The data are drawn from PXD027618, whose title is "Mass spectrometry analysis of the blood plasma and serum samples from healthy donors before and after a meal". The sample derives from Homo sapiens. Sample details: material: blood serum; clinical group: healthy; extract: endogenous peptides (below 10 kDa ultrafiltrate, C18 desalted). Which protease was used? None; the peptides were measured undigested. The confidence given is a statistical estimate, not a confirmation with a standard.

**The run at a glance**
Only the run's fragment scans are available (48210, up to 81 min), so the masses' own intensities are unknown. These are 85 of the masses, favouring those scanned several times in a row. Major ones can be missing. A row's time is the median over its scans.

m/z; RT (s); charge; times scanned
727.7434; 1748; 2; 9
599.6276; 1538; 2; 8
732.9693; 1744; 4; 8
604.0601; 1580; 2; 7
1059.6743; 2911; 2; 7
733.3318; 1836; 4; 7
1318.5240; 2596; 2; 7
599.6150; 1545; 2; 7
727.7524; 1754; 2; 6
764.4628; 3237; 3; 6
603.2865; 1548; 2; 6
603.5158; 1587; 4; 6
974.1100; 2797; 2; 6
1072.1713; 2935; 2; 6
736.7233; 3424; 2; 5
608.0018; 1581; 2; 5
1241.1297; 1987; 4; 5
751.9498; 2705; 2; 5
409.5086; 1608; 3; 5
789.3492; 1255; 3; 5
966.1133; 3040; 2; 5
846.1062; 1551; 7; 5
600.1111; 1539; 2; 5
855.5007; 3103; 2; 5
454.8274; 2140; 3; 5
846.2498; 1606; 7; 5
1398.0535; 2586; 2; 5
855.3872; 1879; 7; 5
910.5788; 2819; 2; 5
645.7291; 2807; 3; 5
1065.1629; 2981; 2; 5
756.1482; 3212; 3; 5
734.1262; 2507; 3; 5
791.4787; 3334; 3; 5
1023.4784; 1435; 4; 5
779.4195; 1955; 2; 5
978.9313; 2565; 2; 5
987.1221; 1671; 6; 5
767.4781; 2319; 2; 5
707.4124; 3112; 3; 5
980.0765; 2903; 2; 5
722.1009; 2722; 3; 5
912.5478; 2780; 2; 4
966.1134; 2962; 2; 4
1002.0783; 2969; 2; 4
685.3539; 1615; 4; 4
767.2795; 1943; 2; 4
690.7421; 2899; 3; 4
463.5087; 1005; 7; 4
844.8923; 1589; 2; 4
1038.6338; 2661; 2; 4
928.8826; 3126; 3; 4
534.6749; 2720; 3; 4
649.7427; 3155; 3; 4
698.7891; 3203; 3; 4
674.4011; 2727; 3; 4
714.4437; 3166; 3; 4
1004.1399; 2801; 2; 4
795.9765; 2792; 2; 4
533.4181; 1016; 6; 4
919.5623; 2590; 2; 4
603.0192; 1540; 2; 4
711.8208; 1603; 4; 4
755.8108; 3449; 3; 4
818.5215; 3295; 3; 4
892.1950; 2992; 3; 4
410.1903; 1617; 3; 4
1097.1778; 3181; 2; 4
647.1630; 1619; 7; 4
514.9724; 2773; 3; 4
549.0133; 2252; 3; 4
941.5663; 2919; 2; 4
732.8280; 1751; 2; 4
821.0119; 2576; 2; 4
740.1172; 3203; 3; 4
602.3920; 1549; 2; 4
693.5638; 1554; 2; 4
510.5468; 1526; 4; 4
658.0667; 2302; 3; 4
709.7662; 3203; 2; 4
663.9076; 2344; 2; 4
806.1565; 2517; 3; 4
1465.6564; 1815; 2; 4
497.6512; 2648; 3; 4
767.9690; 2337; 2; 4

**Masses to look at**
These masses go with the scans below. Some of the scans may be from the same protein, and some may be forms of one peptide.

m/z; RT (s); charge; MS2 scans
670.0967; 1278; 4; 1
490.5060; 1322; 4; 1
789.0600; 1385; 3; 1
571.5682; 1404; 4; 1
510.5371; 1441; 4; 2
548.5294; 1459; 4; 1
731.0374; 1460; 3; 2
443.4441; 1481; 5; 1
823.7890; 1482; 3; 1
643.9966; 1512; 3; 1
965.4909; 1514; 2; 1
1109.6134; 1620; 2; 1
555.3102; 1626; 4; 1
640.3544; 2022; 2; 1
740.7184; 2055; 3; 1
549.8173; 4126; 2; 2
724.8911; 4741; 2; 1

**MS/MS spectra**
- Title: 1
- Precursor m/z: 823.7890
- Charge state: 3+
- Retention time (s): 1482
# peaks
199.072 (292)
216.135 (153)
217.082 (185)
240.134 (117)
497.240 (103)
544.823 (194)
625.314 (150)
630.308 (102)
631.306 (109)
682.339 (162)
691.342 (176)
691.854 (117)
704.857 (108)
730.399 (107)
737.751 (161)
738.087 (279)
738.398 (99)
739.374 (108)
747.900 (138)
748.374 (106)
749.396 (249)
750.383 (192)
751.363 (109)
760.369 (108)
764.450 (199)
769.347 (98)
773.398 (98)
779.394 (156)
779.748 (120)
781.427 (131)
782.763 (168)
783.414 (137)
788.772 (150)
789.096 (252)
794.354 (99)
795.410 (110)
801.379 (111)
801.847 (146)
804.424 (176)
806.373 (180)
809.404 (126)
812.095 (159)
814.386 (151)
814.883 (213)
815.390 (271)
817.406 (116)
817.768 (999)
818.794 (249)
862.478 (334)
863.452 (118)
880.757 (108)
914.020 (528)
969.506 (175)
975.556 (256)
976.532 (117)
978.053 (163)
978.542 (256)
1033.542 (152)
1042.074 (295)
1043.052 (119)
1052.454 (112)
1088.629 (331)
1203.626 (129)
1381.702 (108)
Candidates, best first:
1. EEKQQPLREKDIIIKREMVS, probability 0.90
Source protein: Protein diaphanous homolog 1 (DIAPH1, O60610)
Explained peaks: 497.240 -> b4-H2O, 544.823 -> y9++, 625.314 -> b10-NH3++, 682.339 -> b11-H2O++, 691.342 -> b11++, 737.751 -> y18+++, 738.087 -> y18+++ isotope, 739.374 -> b12-NH3++, 747.900 -> b12++, 749.396 -> y6, 804.424 -> b13++, 817.768 -> p-H2O+++, 862.478 -> y7, 914.020 -> y15++, 975.556 -> y8, 978.053 -> y16++, 1042.074 -> y17++, 1088.629 -> y9, 1381.702 -> b11

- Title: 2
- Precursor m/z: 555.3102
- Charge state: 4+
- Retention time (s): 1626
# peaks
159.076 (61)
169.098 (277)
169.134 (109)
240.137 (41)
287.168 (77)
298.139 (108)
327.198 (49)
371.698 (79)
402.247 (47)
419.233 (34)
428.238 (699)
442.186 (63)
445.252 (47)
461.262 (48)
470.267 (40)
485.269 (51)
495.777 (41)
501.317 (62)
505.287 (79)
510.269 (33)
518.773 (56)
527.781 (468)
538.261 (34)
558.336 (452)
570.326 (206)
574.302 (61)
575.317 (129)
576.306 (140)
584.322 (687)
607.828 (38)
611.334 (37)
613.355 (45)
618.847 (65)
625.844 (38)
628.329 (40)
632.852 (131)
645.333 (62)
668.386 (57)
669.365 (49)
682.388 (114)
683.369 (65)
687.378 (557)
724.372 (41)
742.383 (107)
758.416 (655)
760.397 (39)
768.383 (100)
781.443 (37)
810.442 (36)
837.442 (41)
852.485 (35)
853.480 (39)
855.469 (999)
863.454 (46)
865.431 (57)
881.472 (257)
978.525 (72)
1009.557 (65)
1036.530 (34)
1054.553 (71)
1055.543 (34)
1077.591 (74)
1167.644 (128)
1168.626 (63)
Candidates, best first:
1. SAKPTKPAASDLPVPAEGVRNI, probability 0.99
Source protein: Caldesmon (CALD1, Q05682)
Explained peaks: 159.076 -> b2, 169.098 -> internal-PA, 240.137 -> internal-PAA, 287.168 -> b3, 298.139 -> internal-PAE, 402.247 -> y3, 419.233 -> y8-H2O++, 428.238 -> y8++, 461.262 -> b10-H2O++, 470.267 -> b10++, 485.269 -> b5, 501.317 -> y4, 518.773 -> b11-H2O++, 527.781 -> b11++, 558.336 -> y5, 575.317 -> b12-H2O++, 584.322 -> b12++, 613.355 -> b6, 632.852 -> b13++, 669.365 -> y6-H2O, 682.388 -> b14++, 687.378 -> y6, 758.416 -> y7, 781.443 -> b8, 837.442 -> y8-H2O, 852.485 -> b9, 855.469 -> y8, 978.525 -> b20-NH3++, 1036.530 -> b11-H2O, 1054.553 -> b11, 1167.644 -> b12

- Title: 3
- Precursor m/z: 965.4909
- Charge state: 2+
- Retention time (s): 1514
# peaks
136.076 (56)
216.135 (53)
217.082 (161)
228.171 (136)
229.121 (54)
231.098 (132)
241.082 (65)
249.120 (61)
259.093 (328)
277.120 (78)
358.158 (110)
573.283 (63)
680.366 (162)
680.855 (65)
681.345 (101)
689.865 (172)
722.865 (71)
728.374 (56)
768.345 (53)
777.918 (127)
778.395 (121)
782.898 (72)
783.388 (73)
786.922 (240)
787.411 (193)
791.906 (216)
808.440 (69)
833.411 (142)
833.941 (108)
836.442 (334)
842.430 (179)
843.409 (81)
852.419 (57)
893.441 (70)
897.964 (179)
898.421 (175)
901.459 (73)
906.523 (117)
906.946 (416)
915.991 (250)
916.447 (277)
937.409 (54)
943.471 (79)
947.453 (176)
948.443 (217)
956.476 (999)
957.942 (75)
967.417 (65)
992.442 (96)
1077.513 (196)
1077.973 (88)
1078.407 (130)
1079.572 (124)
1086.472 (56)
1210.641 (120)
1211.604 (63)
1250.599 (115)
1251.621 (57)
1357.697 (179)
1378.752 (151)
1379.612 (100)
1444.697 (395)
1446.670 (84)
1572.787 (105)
Candidates, best first:
1. EEVKSFMDRKKGFTEV, probability 0.99
Source protein: Caldesmon (CALD1, Q05682)
Explained peaks: 216.135 -> internal-KS, 228.171 -> internal-VK, 229.121 -> y2-H2O, 231.098 -> a2, 241.082 -> b2-H2O, 259.093 -> b2, 358.158 -> b3, 573.283 -> b5, 680.366 -> y6, 680.855 -> b11-H2O++, 681.345 -> b11-NH3++, 689.865 -> b11++, 722.865 -> y12++, 777.918 -> y13-H2O++, 778.395 -> y13-NH3++, 782.898 -> b13-H2O++, 783.388 -> b13-NH3++, 786.922 -> y13++, 791.906 -> b13++, 808.440 -> y7, 833.411 -> b14-H2O++, 836.442 -> y14++, 842.430 -> b14++, 897.964 -> b15-H2O++, 898.421 -> b15-NH3++, 906.946 -> b15++, 956.476 -> p-H2O++, 1079.572 -> y9, 1210.641 -> y10, 1250.599 -> b10, 1357.697 -> y11, 1444.697 -> y12

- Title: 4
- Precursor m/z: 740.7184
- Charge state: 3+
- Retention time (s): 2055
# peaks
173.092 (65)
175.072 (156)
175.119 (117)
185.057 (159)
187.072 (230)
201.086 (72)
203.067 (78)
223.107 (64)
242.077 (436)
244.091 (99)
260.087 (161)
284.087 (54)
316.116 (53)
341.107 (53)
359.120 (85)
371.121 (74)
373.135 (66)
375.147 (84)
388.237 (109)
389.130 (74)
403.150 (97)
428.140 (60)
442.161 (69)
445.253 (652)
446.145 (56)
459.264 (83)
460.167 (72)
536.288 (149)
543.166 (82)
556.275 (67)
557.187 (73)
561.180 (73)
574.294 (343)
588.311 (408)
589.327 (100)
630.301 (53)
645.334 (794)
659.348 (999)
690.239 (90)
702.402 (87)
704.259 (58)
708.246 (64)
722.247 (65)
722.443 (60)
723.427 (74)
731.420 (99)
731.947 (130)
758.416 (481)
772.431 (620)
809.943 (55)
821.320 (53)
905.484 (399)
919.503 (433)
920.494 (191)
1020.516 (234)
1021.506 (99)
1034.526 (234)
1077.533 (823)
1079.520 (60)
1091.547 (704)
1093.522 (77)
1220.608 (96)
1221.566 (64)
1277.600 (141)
Candidates, best first:
1. TVPFDFGEKQKNALGEAARAA, probability 0.90
Source protein: Heat shock 70 kDa protein 14 (HSPA14, Q0VDF9)
Explained peaks: 388.237 -> y4, 445.253 -> b4, 459.264 -> y5, 536.288 -> y11++, 588.311 -> y6, 645.334 -> y7, 758.416 -> y8, 1021.506 -> b9

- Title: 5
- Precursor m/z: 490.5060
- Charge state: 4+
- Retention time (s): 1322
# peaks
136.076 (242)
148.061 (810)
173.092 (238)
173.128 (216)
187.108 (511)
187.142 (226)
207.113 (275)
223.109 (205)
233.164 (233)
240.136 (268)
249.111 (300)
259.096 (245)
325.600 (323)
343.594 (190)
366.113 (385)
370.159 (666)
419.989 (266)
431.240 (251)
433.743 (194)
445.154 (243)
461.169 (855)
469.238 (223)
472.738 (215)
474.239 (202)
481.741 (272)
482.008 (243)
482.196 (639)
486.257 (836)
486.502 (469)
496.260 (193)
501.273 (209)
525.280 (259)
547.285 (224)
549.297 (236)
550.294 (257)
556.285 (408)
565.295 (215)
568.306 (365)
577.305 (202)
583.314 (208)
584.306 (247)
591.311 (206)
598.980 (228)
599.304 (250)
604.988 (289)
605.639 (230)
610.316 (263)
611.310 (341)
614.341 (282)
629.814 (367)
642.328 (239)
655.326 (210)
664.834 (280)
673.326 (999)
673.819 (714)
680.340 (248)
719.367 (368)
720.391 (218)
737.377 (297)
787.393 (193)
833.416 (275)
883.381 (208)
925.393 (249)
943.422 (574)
Candidates, best first:
1. KEEVKSFMDRKKGFTE, probability 0.90
Source protein: Caldesmon (CALD1, Q05682)
Explained peaks: 148.061 -> y1, 240.136 -> b2-H2O, 249.111 -> y2, 370.159 -> b3-NH3, 469.238 -> b4-NH3, 481.741 -> b8-NH3++, 486.257 -> b4, 547.285 -> y9-H2O++, 556.285 -> y9++, 614.341 -> b5, 629.814 -> y10++, 673.326 -> y11++, 737.377 -> y12++

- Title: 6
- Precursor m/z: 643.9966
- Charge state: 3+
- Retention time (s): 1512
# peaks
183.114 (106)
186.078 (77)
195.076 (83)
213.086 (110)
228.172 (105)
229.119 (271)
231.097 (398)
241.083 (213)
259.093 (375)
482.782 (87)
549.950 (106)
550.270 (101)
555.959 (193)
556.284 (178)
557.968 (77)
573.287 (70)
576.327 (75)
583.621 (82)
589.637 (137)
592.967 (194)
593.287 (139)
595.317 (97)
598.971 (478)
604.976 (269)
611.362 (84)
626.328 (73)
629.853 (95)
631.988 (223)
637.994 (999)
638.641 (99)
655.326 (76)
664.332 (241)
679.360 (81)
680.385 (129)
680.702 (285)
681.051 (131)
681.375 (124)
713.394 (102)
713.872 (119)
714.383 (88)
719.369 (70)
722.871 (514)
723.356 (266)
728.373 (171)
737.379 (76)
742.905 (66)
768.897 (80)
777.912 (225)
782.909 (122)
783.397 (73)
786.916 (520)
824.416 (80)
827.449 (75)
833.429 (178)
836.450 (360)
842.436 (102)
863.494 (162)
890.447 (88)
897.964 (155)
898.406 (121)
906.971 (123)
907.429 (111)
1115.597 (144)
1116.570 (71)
The same neutral mass as scan 3, in a different charge state and at about the same time. Recurring here: scan 3's b2, b5, b14++, y12++, y13++ and y14++.
Candidates, best first:
1. EEVKSFMDRKKGFTEV, probability 0.90
Source protein: Caldesmon (CALD1, Q05682)
Explained peaks: 228.172 -> internal-VK, 229.119 -> y2-H2O, 231.097 -> a2, 241.083 -> b2-H2O, 259.093 -> b2, 482.782 -> y8++, 557.968 -> y14+++, 573.287 -> b5, 637.994 -> p-H2O+++, 679.360 -> y11++, 713.872 -> y12-H2O++, 722.871 -> y12++, 777.912 -> y13-H2O++, 782.909 -> b13-H2O++, 783.397 -> b13-NH3++, 786.916 -> y13++, 827.449 -> y14-H2O++, 833.429 -> b14-H2O++, 836.450 -> y14++, 842.436 -> b14++

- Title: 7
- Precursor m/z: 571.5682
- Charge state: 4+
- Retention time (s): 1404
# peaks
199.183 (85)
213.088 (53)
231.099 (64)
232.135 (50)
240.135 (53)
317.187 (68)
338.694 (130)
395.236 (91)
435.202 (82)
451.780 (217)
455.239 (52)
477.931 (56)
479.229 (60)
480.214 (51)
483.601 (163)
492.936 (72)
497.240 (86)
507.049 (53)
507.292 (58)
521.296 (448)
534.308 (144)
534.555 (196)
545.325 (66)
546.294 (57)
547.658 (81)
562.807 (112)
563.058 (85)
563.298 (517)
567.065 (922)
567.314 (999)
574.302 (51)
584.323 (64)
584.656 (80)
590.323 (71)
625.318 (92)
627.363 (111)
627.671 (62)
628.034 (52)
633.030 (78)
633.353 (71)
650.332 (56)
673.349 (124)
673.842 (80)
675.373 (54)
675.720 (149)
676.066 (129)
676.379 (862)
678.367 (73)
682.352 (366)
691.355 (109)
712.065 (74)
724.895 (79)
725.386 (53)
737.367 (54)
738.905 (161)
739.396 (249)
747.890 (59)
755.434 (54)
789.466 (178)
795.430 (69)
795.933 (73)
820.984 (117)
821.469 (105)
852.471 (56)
Relative to scan 1, the neutral mass is about 186.10 Da lighter. Recurring here: scan 1's b11++ and b12++. Shifted by that mass, divided by the ion's charge: scan 1's y6 to 563.298 (y4 here), y7 to 676.379 (y5 here), y8 to 789.466 (y6 here), y9++ to 451.780 (y7++ here), y15++ to 820.984 (y13++ here).
Candidates, best first:
1. EEKQQPLREKDIIIKREM, probability 0.99
Source protein: Protein diaphanous homolog 1 (DIAPH1, O60610)
Explained peaks: 231.099 -> a2, 338.694 -> y5++, 395.236 -> y6++, 435.202 -> y3, 451.780 -> y7++, 497.240 -> b4-H2O, 507.049 -> y16++++, 547.658 -> y13+++, 563.298 -> y4, 567.065 -> p-H2O++++, 567.314 -> p-NH3++++, 633.030 -> y15+++, 675.720 -> y16+++, 676.379 -> y5, 682.352 -> b11-H2O++, 691.355 -> b11++, 712.065 -> b17+++, 738.905 -> b12-H2O++, 739.396 -> b12-NH3++, 747.890 -> b12++, 789.466 -> y6, 795.430 -> b13-H2O++, 795.933 -> b13-NH3++, 820.984 -> y13++, 852.471 -> b14-NH3++

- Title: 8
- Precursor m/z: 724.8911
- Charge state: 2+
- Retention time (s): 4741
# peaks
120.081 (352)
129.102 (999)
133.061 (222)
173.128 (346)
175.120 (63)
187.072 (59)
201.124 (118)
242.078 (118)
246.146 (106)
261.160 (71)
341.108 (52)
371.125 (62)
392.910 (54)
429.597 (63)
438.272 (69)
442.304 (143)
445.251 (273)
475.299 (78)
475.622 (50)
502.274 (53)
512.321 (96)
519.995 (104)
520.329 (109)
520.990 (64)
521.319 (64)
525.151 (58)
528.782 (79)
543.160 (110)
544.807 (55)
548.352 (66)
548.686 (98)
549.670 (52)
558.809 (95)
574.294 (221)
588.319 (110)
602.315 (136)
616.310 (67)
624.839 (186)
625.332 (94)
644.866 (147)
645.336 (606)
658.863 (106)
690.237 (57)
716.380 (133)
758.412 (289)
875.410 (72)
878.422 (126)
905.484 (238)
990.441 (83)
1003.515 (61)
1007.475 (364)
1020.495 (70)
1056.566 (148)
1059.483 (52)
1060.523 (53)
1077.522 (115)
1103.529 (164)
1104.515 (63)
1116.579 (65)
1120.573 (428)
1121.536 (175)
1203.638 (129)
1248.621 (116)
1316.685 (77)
Candidates, best first:
1. SLKIEERAEFLN, probability 0.99
Source protein: Caldesmon (CALD1, Q05682)
Explained peaks: 120.081 -> immonium F, 133.061 -> y1, 173.128 -> a2, 201.124 -> b2, 246.146 -> y2, 442.304 -> b4, 528.782 -> b9++, 602.315 -> b10++, 616.310 -> y10-NH3++, 624.839 -> y10++, 658.863 -> b11++, 716.380 -> p-NH3++, 878.422 -> y7, 990.441 -> y8-NH3, 1007.475 -> y8, 1056.566 -> b9, 1103.529 -> y9-NH3, 1120.573 -> y9, 1203.638 -> b10

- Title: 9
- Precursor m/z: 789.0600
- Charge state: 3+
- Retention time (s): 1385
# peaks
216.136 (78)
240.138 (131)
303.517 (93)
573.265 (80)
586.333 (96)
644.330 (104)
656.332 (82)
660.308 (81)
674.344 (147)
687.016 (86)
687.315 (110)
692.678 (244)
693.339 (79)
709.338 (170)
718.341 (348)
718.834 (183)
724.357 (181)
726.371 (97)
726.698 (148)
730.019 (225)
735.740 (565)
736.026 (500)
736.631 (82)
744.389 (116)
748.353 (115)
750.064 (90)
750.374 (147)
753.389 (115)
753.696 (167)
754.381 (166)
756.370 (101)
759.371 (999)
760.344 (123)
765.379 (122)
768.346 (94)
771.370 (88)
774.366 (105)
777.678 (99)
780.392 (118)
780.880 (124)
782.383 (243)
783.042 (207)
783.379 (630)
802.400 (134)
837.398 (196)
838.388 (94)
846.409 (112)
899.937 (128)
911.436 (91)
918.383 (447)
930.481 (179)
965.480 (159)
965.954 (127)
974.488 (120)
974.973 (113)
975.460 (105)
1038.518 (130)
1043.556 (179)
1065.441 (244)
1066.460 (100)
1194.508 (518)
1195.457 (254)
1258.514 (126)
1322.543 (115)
Candidates, best first:
1. RGETESEEFEKLKQKQQEAA, probability 0.90
Source protein: Caldesmon (CALD1, Q05682)
Explained peaks: 573.265 -> b5, 586.333 -> y10++, 656.332 -> y6-H2O, 674.344 -> y6, 709.338 -> b12-H2O++, 718.341 -> b12++, 780.392 -> y13-NH3++, 782.383 -> b13++, 783.042 -> p-H2O+++, 783.379 -> p-NH3+++, 802.400 -> y7, 837.398 -> b14-H2O++, 846.409 -> b14++, 918.383 -> b8, 965.480 -> b16-H2O++, 974.488 -> b16++, 1038.518 -> b17++, 1065.441 -> b9, 1194.508 -> b10

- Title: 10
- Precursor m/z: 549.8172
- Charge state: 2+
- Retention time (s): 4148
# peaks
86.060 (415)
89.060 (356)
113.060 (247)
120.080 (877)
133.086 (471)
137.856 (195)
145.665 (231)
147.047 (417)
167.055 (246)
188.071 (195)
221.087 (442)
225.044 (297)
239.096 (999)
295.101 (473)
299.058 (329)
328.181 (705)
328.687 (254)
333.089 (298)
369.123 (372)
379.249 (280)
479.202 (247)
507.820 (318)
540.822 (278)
Candidates, best first: no confident match

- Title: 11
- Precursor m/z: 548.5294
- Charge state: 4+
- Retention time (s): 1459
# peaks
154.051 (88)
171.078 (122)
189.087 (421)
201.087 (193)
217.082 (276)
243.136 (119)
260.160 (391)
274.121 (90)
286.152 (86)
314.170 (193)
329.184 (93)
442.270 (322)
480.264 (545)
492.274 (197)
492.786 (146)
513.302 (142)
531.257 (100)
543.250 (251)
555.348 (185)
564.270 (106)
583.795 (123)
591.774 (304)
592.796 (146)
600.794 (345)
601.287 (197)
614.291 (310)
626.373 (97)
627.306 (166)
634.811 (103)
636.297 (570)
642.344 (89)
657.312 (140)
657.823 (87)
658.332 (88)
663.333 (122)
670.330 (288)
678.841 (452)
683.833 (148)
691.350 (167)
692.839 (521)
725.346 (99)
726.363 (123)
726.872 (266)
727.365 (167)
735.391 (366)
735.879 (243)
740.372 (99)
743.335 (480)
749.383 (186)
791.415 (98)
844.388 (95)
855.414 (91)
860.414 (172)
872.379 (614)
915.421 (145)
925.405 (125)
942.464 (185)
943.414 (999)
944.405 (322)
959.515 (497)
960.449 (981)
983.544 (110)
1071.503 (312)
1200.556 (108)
Candidates, best first:
1. SELTKDDAMAAVPAKVSKNSE, probability 0.90
Source protein: Protein diaphanous homolog 1 (DIAPH1, O60610)
Explained peaks: 189.087 -> a2, 217.082 -> b2, 274.121 -> y5-NH3++, 480.264 -> y9++, 564.270 -> y5, 657.312 -> b6-NH3, 663.333 -> y6, 791.415 -> y7, 860.414 -> b8, 959.515 -> y9

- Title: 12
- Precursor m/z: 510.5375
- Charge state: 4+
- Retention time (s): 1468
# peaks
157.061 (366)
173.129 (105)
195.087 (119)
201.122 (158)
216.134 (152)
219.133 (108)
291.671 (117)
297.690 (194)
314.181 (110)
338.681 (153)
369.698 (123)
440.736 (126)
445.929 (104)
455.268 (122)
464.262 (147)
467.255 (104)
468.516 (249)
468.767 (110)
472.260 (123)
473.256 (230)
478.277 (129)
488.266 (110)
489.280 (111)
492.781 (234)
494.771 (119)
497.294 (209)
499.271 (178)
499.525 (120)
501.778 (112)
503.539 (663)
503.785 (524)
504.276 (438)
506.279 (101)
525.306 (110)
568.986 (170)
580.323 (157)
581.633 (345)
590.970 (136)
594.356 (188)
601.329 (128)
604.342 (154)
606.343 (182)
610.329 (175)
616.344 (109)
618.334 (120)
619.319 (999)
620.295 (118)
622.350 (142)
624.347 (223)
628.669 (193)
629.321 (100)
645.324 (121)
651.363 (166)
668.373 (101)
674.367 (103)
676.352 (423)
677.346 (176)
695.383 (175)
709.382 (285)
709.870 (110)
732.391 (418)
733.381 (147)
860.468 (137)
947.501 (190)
Candidates, best first:
1. GVKSTHQAAIVSKIDSRLE, probability 0.90
Source protein: Caldesmon (CALD1, Q05682)
Explained peaks: 369.698 -> b7++, 440.736 -> b9++, 455.268 -> b5-H2O, 488.266 -> b10-H2O++, 504.276 -> y4, 506.279 -> p-NH3++++, 610.329 -> b6, 651.363 -> y12++, 732.391 -> y6, 860.468 -> y7, 947.501 -> y8

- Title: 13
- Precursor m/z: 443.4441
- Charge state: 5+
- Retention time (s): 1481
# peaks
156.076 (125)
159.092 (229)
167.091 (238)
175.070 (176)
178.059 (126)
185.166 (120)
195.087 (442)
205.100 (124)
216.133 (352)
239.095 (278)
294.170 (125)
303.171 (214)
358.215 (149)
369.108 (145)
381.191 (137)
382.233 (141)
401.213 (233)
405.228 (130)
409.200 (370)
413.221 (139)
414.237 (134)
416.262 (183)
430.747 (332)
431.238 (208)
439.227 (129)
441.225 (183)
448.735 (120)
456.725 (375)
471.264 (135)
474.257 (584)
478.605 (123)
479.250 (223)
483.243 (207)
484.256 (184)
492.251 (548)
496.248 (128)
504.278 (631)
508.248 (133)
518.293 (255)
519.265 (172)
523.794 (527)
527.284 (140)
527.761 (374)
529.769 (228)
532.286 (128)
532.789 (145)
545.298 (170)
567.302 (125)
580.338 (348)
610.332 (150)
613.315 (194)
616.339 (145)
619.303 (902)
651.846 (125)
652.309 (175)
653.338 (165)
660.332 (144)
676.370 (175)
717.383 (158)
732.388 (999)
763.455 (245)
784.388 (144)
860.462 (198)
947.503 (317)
Compared with scan 12, this peptide measures about 174.06 Da heavier. The peaks in common include that scan's y4, y6 and y8. Moved by the same mass, divided by the ion's charge: scan 12's b6 to 784.388 (b8 here), b7++ to 456.725 (b9++ here), b9++ to 527.761 (b11++ here).
Candidates, best first:
1. SSGVKSTHQAAIVSKIDSRLE, probability 0.99
Source protein: Caldesmon (CALD1, Q05682)
Explained peaks: 175.070 -> b2, 216.133 -> internal-KS, 430.747 -> y7++, 456.725 -> b9++, 474.257 -> y8++, 483.243 -> b10-H2O++, 492.251 -> b10++, 504.278 -> y4, 523.794 -> y9++, 527.761 -> b11++, 580.338 -> y10++, 619.303 -> y5, 732.388 -> y6, 784.388 -> b8, 947.503 -> y8

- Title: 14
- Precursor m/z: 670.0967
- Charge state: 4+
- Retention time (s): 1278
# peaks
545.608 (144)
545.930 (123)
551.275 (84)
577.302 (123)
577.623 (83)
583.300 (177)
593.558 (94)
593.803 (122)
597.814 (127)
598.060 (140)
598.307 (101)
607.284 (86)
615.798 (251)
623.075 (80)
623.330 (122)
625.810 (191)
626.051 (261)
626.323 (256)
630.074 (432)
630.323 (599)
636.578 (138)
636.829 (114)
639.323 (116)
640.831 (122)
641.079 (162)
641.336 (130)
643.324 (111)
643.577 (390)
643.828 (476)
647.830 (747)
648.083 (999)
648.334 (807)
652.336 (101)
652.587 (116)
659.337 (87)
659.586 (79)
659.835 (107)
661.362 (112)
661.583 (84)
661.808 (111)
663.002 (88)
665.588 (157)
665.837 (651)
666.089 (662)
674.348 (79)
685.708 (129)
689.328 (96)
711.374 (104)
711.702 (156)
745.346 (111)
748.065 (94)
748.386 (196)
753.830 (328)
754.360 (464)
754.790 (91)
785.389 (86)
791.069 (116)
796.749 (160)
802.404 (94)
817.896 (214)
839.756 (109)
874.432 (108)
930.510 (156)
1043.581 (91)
Compared with scan 9, the neutral mass is about 312.20 Da heavier. Recurring here: that scan's y6 and y7. Moved by the same mass, divided by the ion's charge: scan 9's b12++ to 874.432 (b14++ here).
Candidates, best first:
1. RRRGETESEEFEKLKQKQQEAA, probability 0.99
Source protein: Caldesmon (CALD1, Q05682)
Explained peaks: 545.608 -> b13+++, 551.275 -> b9++, 583.300 -> b14+++, 598.307 -> y15+++, 607.284 -> b10-NH3++, 615.798 -> b10++, 665.588 -> p-H2O++++, 665.837 -> p-NH3++++, 666.089 -> p-NH3++++ isotope, 674.348 -> y6, 689.328 -> b11++, 711.374 -> b17+++, 711.702 -> b17+++ isotope, 745.346 -> b12-NH3++, 785.389 -> y7-NH3, 796.749 -> b19+++, 802.404 -> y7, 817.896 -> b13++, 839.756 -> b20+++, 874.432 -> b14++, 930.510 -> y8, 1043.581 -> y9

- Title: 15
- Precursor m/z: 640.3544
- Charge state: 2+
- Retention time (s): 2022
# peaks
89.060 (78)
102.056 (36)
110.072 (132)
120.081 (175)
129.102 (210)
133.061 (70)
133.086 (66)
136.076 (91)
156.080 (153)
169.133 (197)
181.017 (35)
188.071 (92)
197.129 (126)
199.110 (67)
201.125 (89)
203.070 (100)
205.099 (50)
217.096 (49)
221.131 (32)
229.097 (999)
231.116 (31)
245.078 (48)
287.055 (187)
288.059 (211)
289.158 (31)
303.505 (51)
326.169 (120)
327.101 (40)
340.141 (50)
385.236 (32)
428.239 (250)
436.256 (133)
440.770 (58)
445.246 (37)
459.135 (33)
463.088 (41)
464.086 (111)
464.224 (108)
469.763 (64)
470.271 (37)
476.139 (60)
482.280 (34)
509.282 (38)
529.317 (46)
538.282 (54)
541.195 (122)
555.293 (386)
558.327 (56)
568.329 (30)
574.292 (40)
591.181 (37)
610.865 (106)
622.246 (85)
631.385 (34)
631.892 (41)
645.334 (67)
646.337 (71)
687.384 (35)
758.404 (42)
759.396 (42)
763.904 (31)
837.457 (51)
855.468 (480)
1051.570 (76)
Compared with scan 2, this peptide measures about 938.52 Da lighter. Recurring here: that scan's y5, y6, y7, y8 and y8++.
Candidates, best first:
1. DLPVPAEGVRNI, probability 0.95
Source protein: Caldesmon (CALD1, Q05682)
Explained peaks: 102.056 -> immonium E, 201.125 -> a2, 326.169 -> b3, 428.239 -> y8++, 558.327 -> y5, 687.384 -> y6, 758.404 -> y7, 837.457 -> y8-H2O, 855.468 -> y8, 1051.570 -> y10

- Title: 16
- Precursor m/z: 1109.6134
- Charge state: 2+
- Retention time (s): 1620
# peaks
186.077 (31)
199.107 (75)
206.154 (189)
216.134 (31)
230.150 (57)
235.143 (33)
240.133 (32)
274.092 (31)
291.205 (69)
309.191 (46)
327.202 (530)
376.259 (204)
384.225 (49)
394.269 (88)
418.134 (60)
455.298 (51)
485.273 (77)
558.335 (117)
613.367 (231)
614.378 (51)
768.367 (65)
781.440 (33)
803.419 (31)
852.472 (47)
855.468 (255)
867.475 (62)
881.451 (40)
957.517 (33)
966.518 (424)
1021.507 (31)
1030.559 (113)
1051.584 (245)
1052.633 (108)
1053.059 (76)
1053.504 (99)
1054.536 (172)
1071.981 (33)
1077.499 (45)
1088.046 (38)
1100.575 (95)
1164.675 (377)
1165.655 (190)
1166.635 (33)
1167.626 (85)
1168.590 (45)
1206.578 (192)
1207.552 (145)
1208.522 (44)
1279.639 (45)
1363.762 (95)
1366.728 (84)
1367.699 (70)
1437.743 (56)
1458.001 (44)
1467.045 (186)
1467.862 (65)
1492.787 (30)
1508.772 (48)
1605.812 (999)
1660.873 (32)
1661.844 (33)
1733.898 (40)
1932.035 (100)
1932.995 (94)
Same neutral mass as scan 2, at another charge and at about the same time. Shared peaks include scan 2's b5, b6, b8, b9, b11, b12, y5 and y8.
Candidates, best first:
1. SAKPTKPAASDLPVPAEGVRNI, probability 0.99
Source protein: Caldesmon (CALD1, Q05682)
Explained peaks: 240.133 -> internal-PAA, 309.191 -> internal-KPT-H2O, 327.202 -> internal-KPT, 384.225 -> b4, 455.298 -> internal-KPTK, 485.273 -> b5, 558.335 -> y5, 613.367 -> b6, 781.440 -> b8, 803.419 -> y16++, 852.472 -> b9, 855.468 -> y8, 867.475 -> y17++, 957.517 -> y19-H2O++, 966.518 -> y19++, 1030.559 -> y20++, 1051.584 -> y10, 1054.536 -> b11, 1164.675 -> y11, 1167.626 -> b12, 1363.762 -> b14, 1366.728 -> y13, 1437.743 -> y14, 1508.772 -> y15, 1660.873 -> b17, 1932.035 -> y19

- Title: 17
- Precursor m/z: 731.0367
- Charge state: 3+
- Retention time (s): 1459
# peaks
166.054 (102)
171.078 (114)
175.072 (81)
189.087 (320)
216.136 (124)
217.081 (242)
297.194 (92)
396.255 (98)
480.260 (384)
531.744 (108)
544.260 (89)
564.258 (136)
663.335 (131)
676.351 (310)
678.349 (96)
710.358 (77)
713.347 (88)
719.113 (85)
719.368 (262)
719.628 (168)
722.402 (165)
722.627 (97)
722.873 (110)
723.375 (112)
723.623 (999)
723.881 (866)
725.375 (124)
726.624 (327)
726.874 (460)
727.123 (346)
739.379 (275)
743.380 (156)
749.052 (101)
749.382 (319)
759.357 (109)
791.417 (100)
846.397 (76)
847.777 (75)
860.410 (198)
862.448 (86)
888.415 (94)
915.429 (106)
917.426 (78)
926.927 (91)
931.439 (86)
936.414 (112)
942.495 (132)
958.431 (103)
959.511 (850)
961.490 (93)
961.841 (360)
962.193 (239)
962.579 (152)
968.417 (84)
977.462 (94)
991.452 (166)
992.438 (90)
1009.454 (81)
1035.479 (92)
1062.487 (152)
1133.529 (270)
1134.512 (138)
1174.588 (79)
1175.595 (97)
The same neutral mass as scan 11, in a different charge state and at about the same time. Recurring here: scan 11's b2, b8, y5, y6, y7, y9 and y9++.
Candidates, best first:
1. SELTKDDAMAAVPAKVSKNSE, probability 0.99
Source protein: Protein diaphanous homolog 1 (DIAPH1, O60610)
Explained peaks: 189.087 -> a2, 217.081 -> b2, 297.194 -> internal-PAK, 480.260 -> y9++, 531.744 -> b10++, 564.258 -> y5, 663.335 -> y6, 791.417 -> y7, 860.410 -> b8, 862.448 -> y8, 942.495 -> y9-NH3, 959.511 -> y9, 991.452 -> b9, 1062.487 -> b10, 1133.529 -> b11

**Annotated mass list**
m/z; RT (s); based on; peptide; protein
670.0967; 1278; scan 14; RRRGETESEEFEKLKQKQQEAA; CALD1
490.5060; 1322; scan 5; KEEVKSFMDRKKGFTE; CALD1
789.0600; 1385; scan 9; RGETESEEFEKLKQKQQEAA; CALD1
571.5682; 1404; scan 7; EEKQQPLREKDIIIKREM; DIAPH1
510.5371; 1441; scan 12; GVKSTHQAAIVSKIDSRLE; CALD1
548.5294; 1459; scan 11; SELTKDDAMAAVPAKVSKNSE; DIAPH1
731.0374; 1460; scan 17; SELTKDDAMAAVPAKVSKNSE; DIAPH1
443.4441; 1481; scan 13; SSGVKSTHQAAIVSKIDSRLE; CALD1
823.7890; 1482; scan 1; EEKQQPLREKDIIIKREMVS; DIAPH1
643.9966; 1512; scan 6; EEVKSFMDRKKGFTEV; CALD1
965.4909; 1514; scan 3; EEVKSFMDRKKGFTEV; CALD1
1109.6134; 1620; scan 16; SAKPTKPAASDLPVPAEGVRNI; CALD1
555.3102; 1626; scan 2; SAKPTKPAASDLPVPAEGVRNI; CALD1
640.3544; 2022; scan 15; DLPVPAEGVRNI; CALD1
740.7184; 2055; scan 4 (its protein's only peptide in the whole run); TVPFDFGEKQKNALGEAARAA; HSPA14 (rests on one peptide)
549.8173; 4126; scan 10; no label; -
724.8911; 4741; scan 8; SLKIEERAEFLN; CALD1

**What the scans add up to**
- Scans 1, 7, 11 and 17: 3 peptides of Protein diaphanous homolog 1 (DIAPH1, O60610). These scans cover residues 107-126 and 1235-1255 of its 1272 residues.
- Scans 2, 3, 5, 6, 8, 9, 12, 13, 14, 15 and 16: 9 peptides of Caldesmon (CALD1, Q05682). These scans cover residues 475-491, 541-562, 643-654, 660-680 and 691-712 of its 793 residues.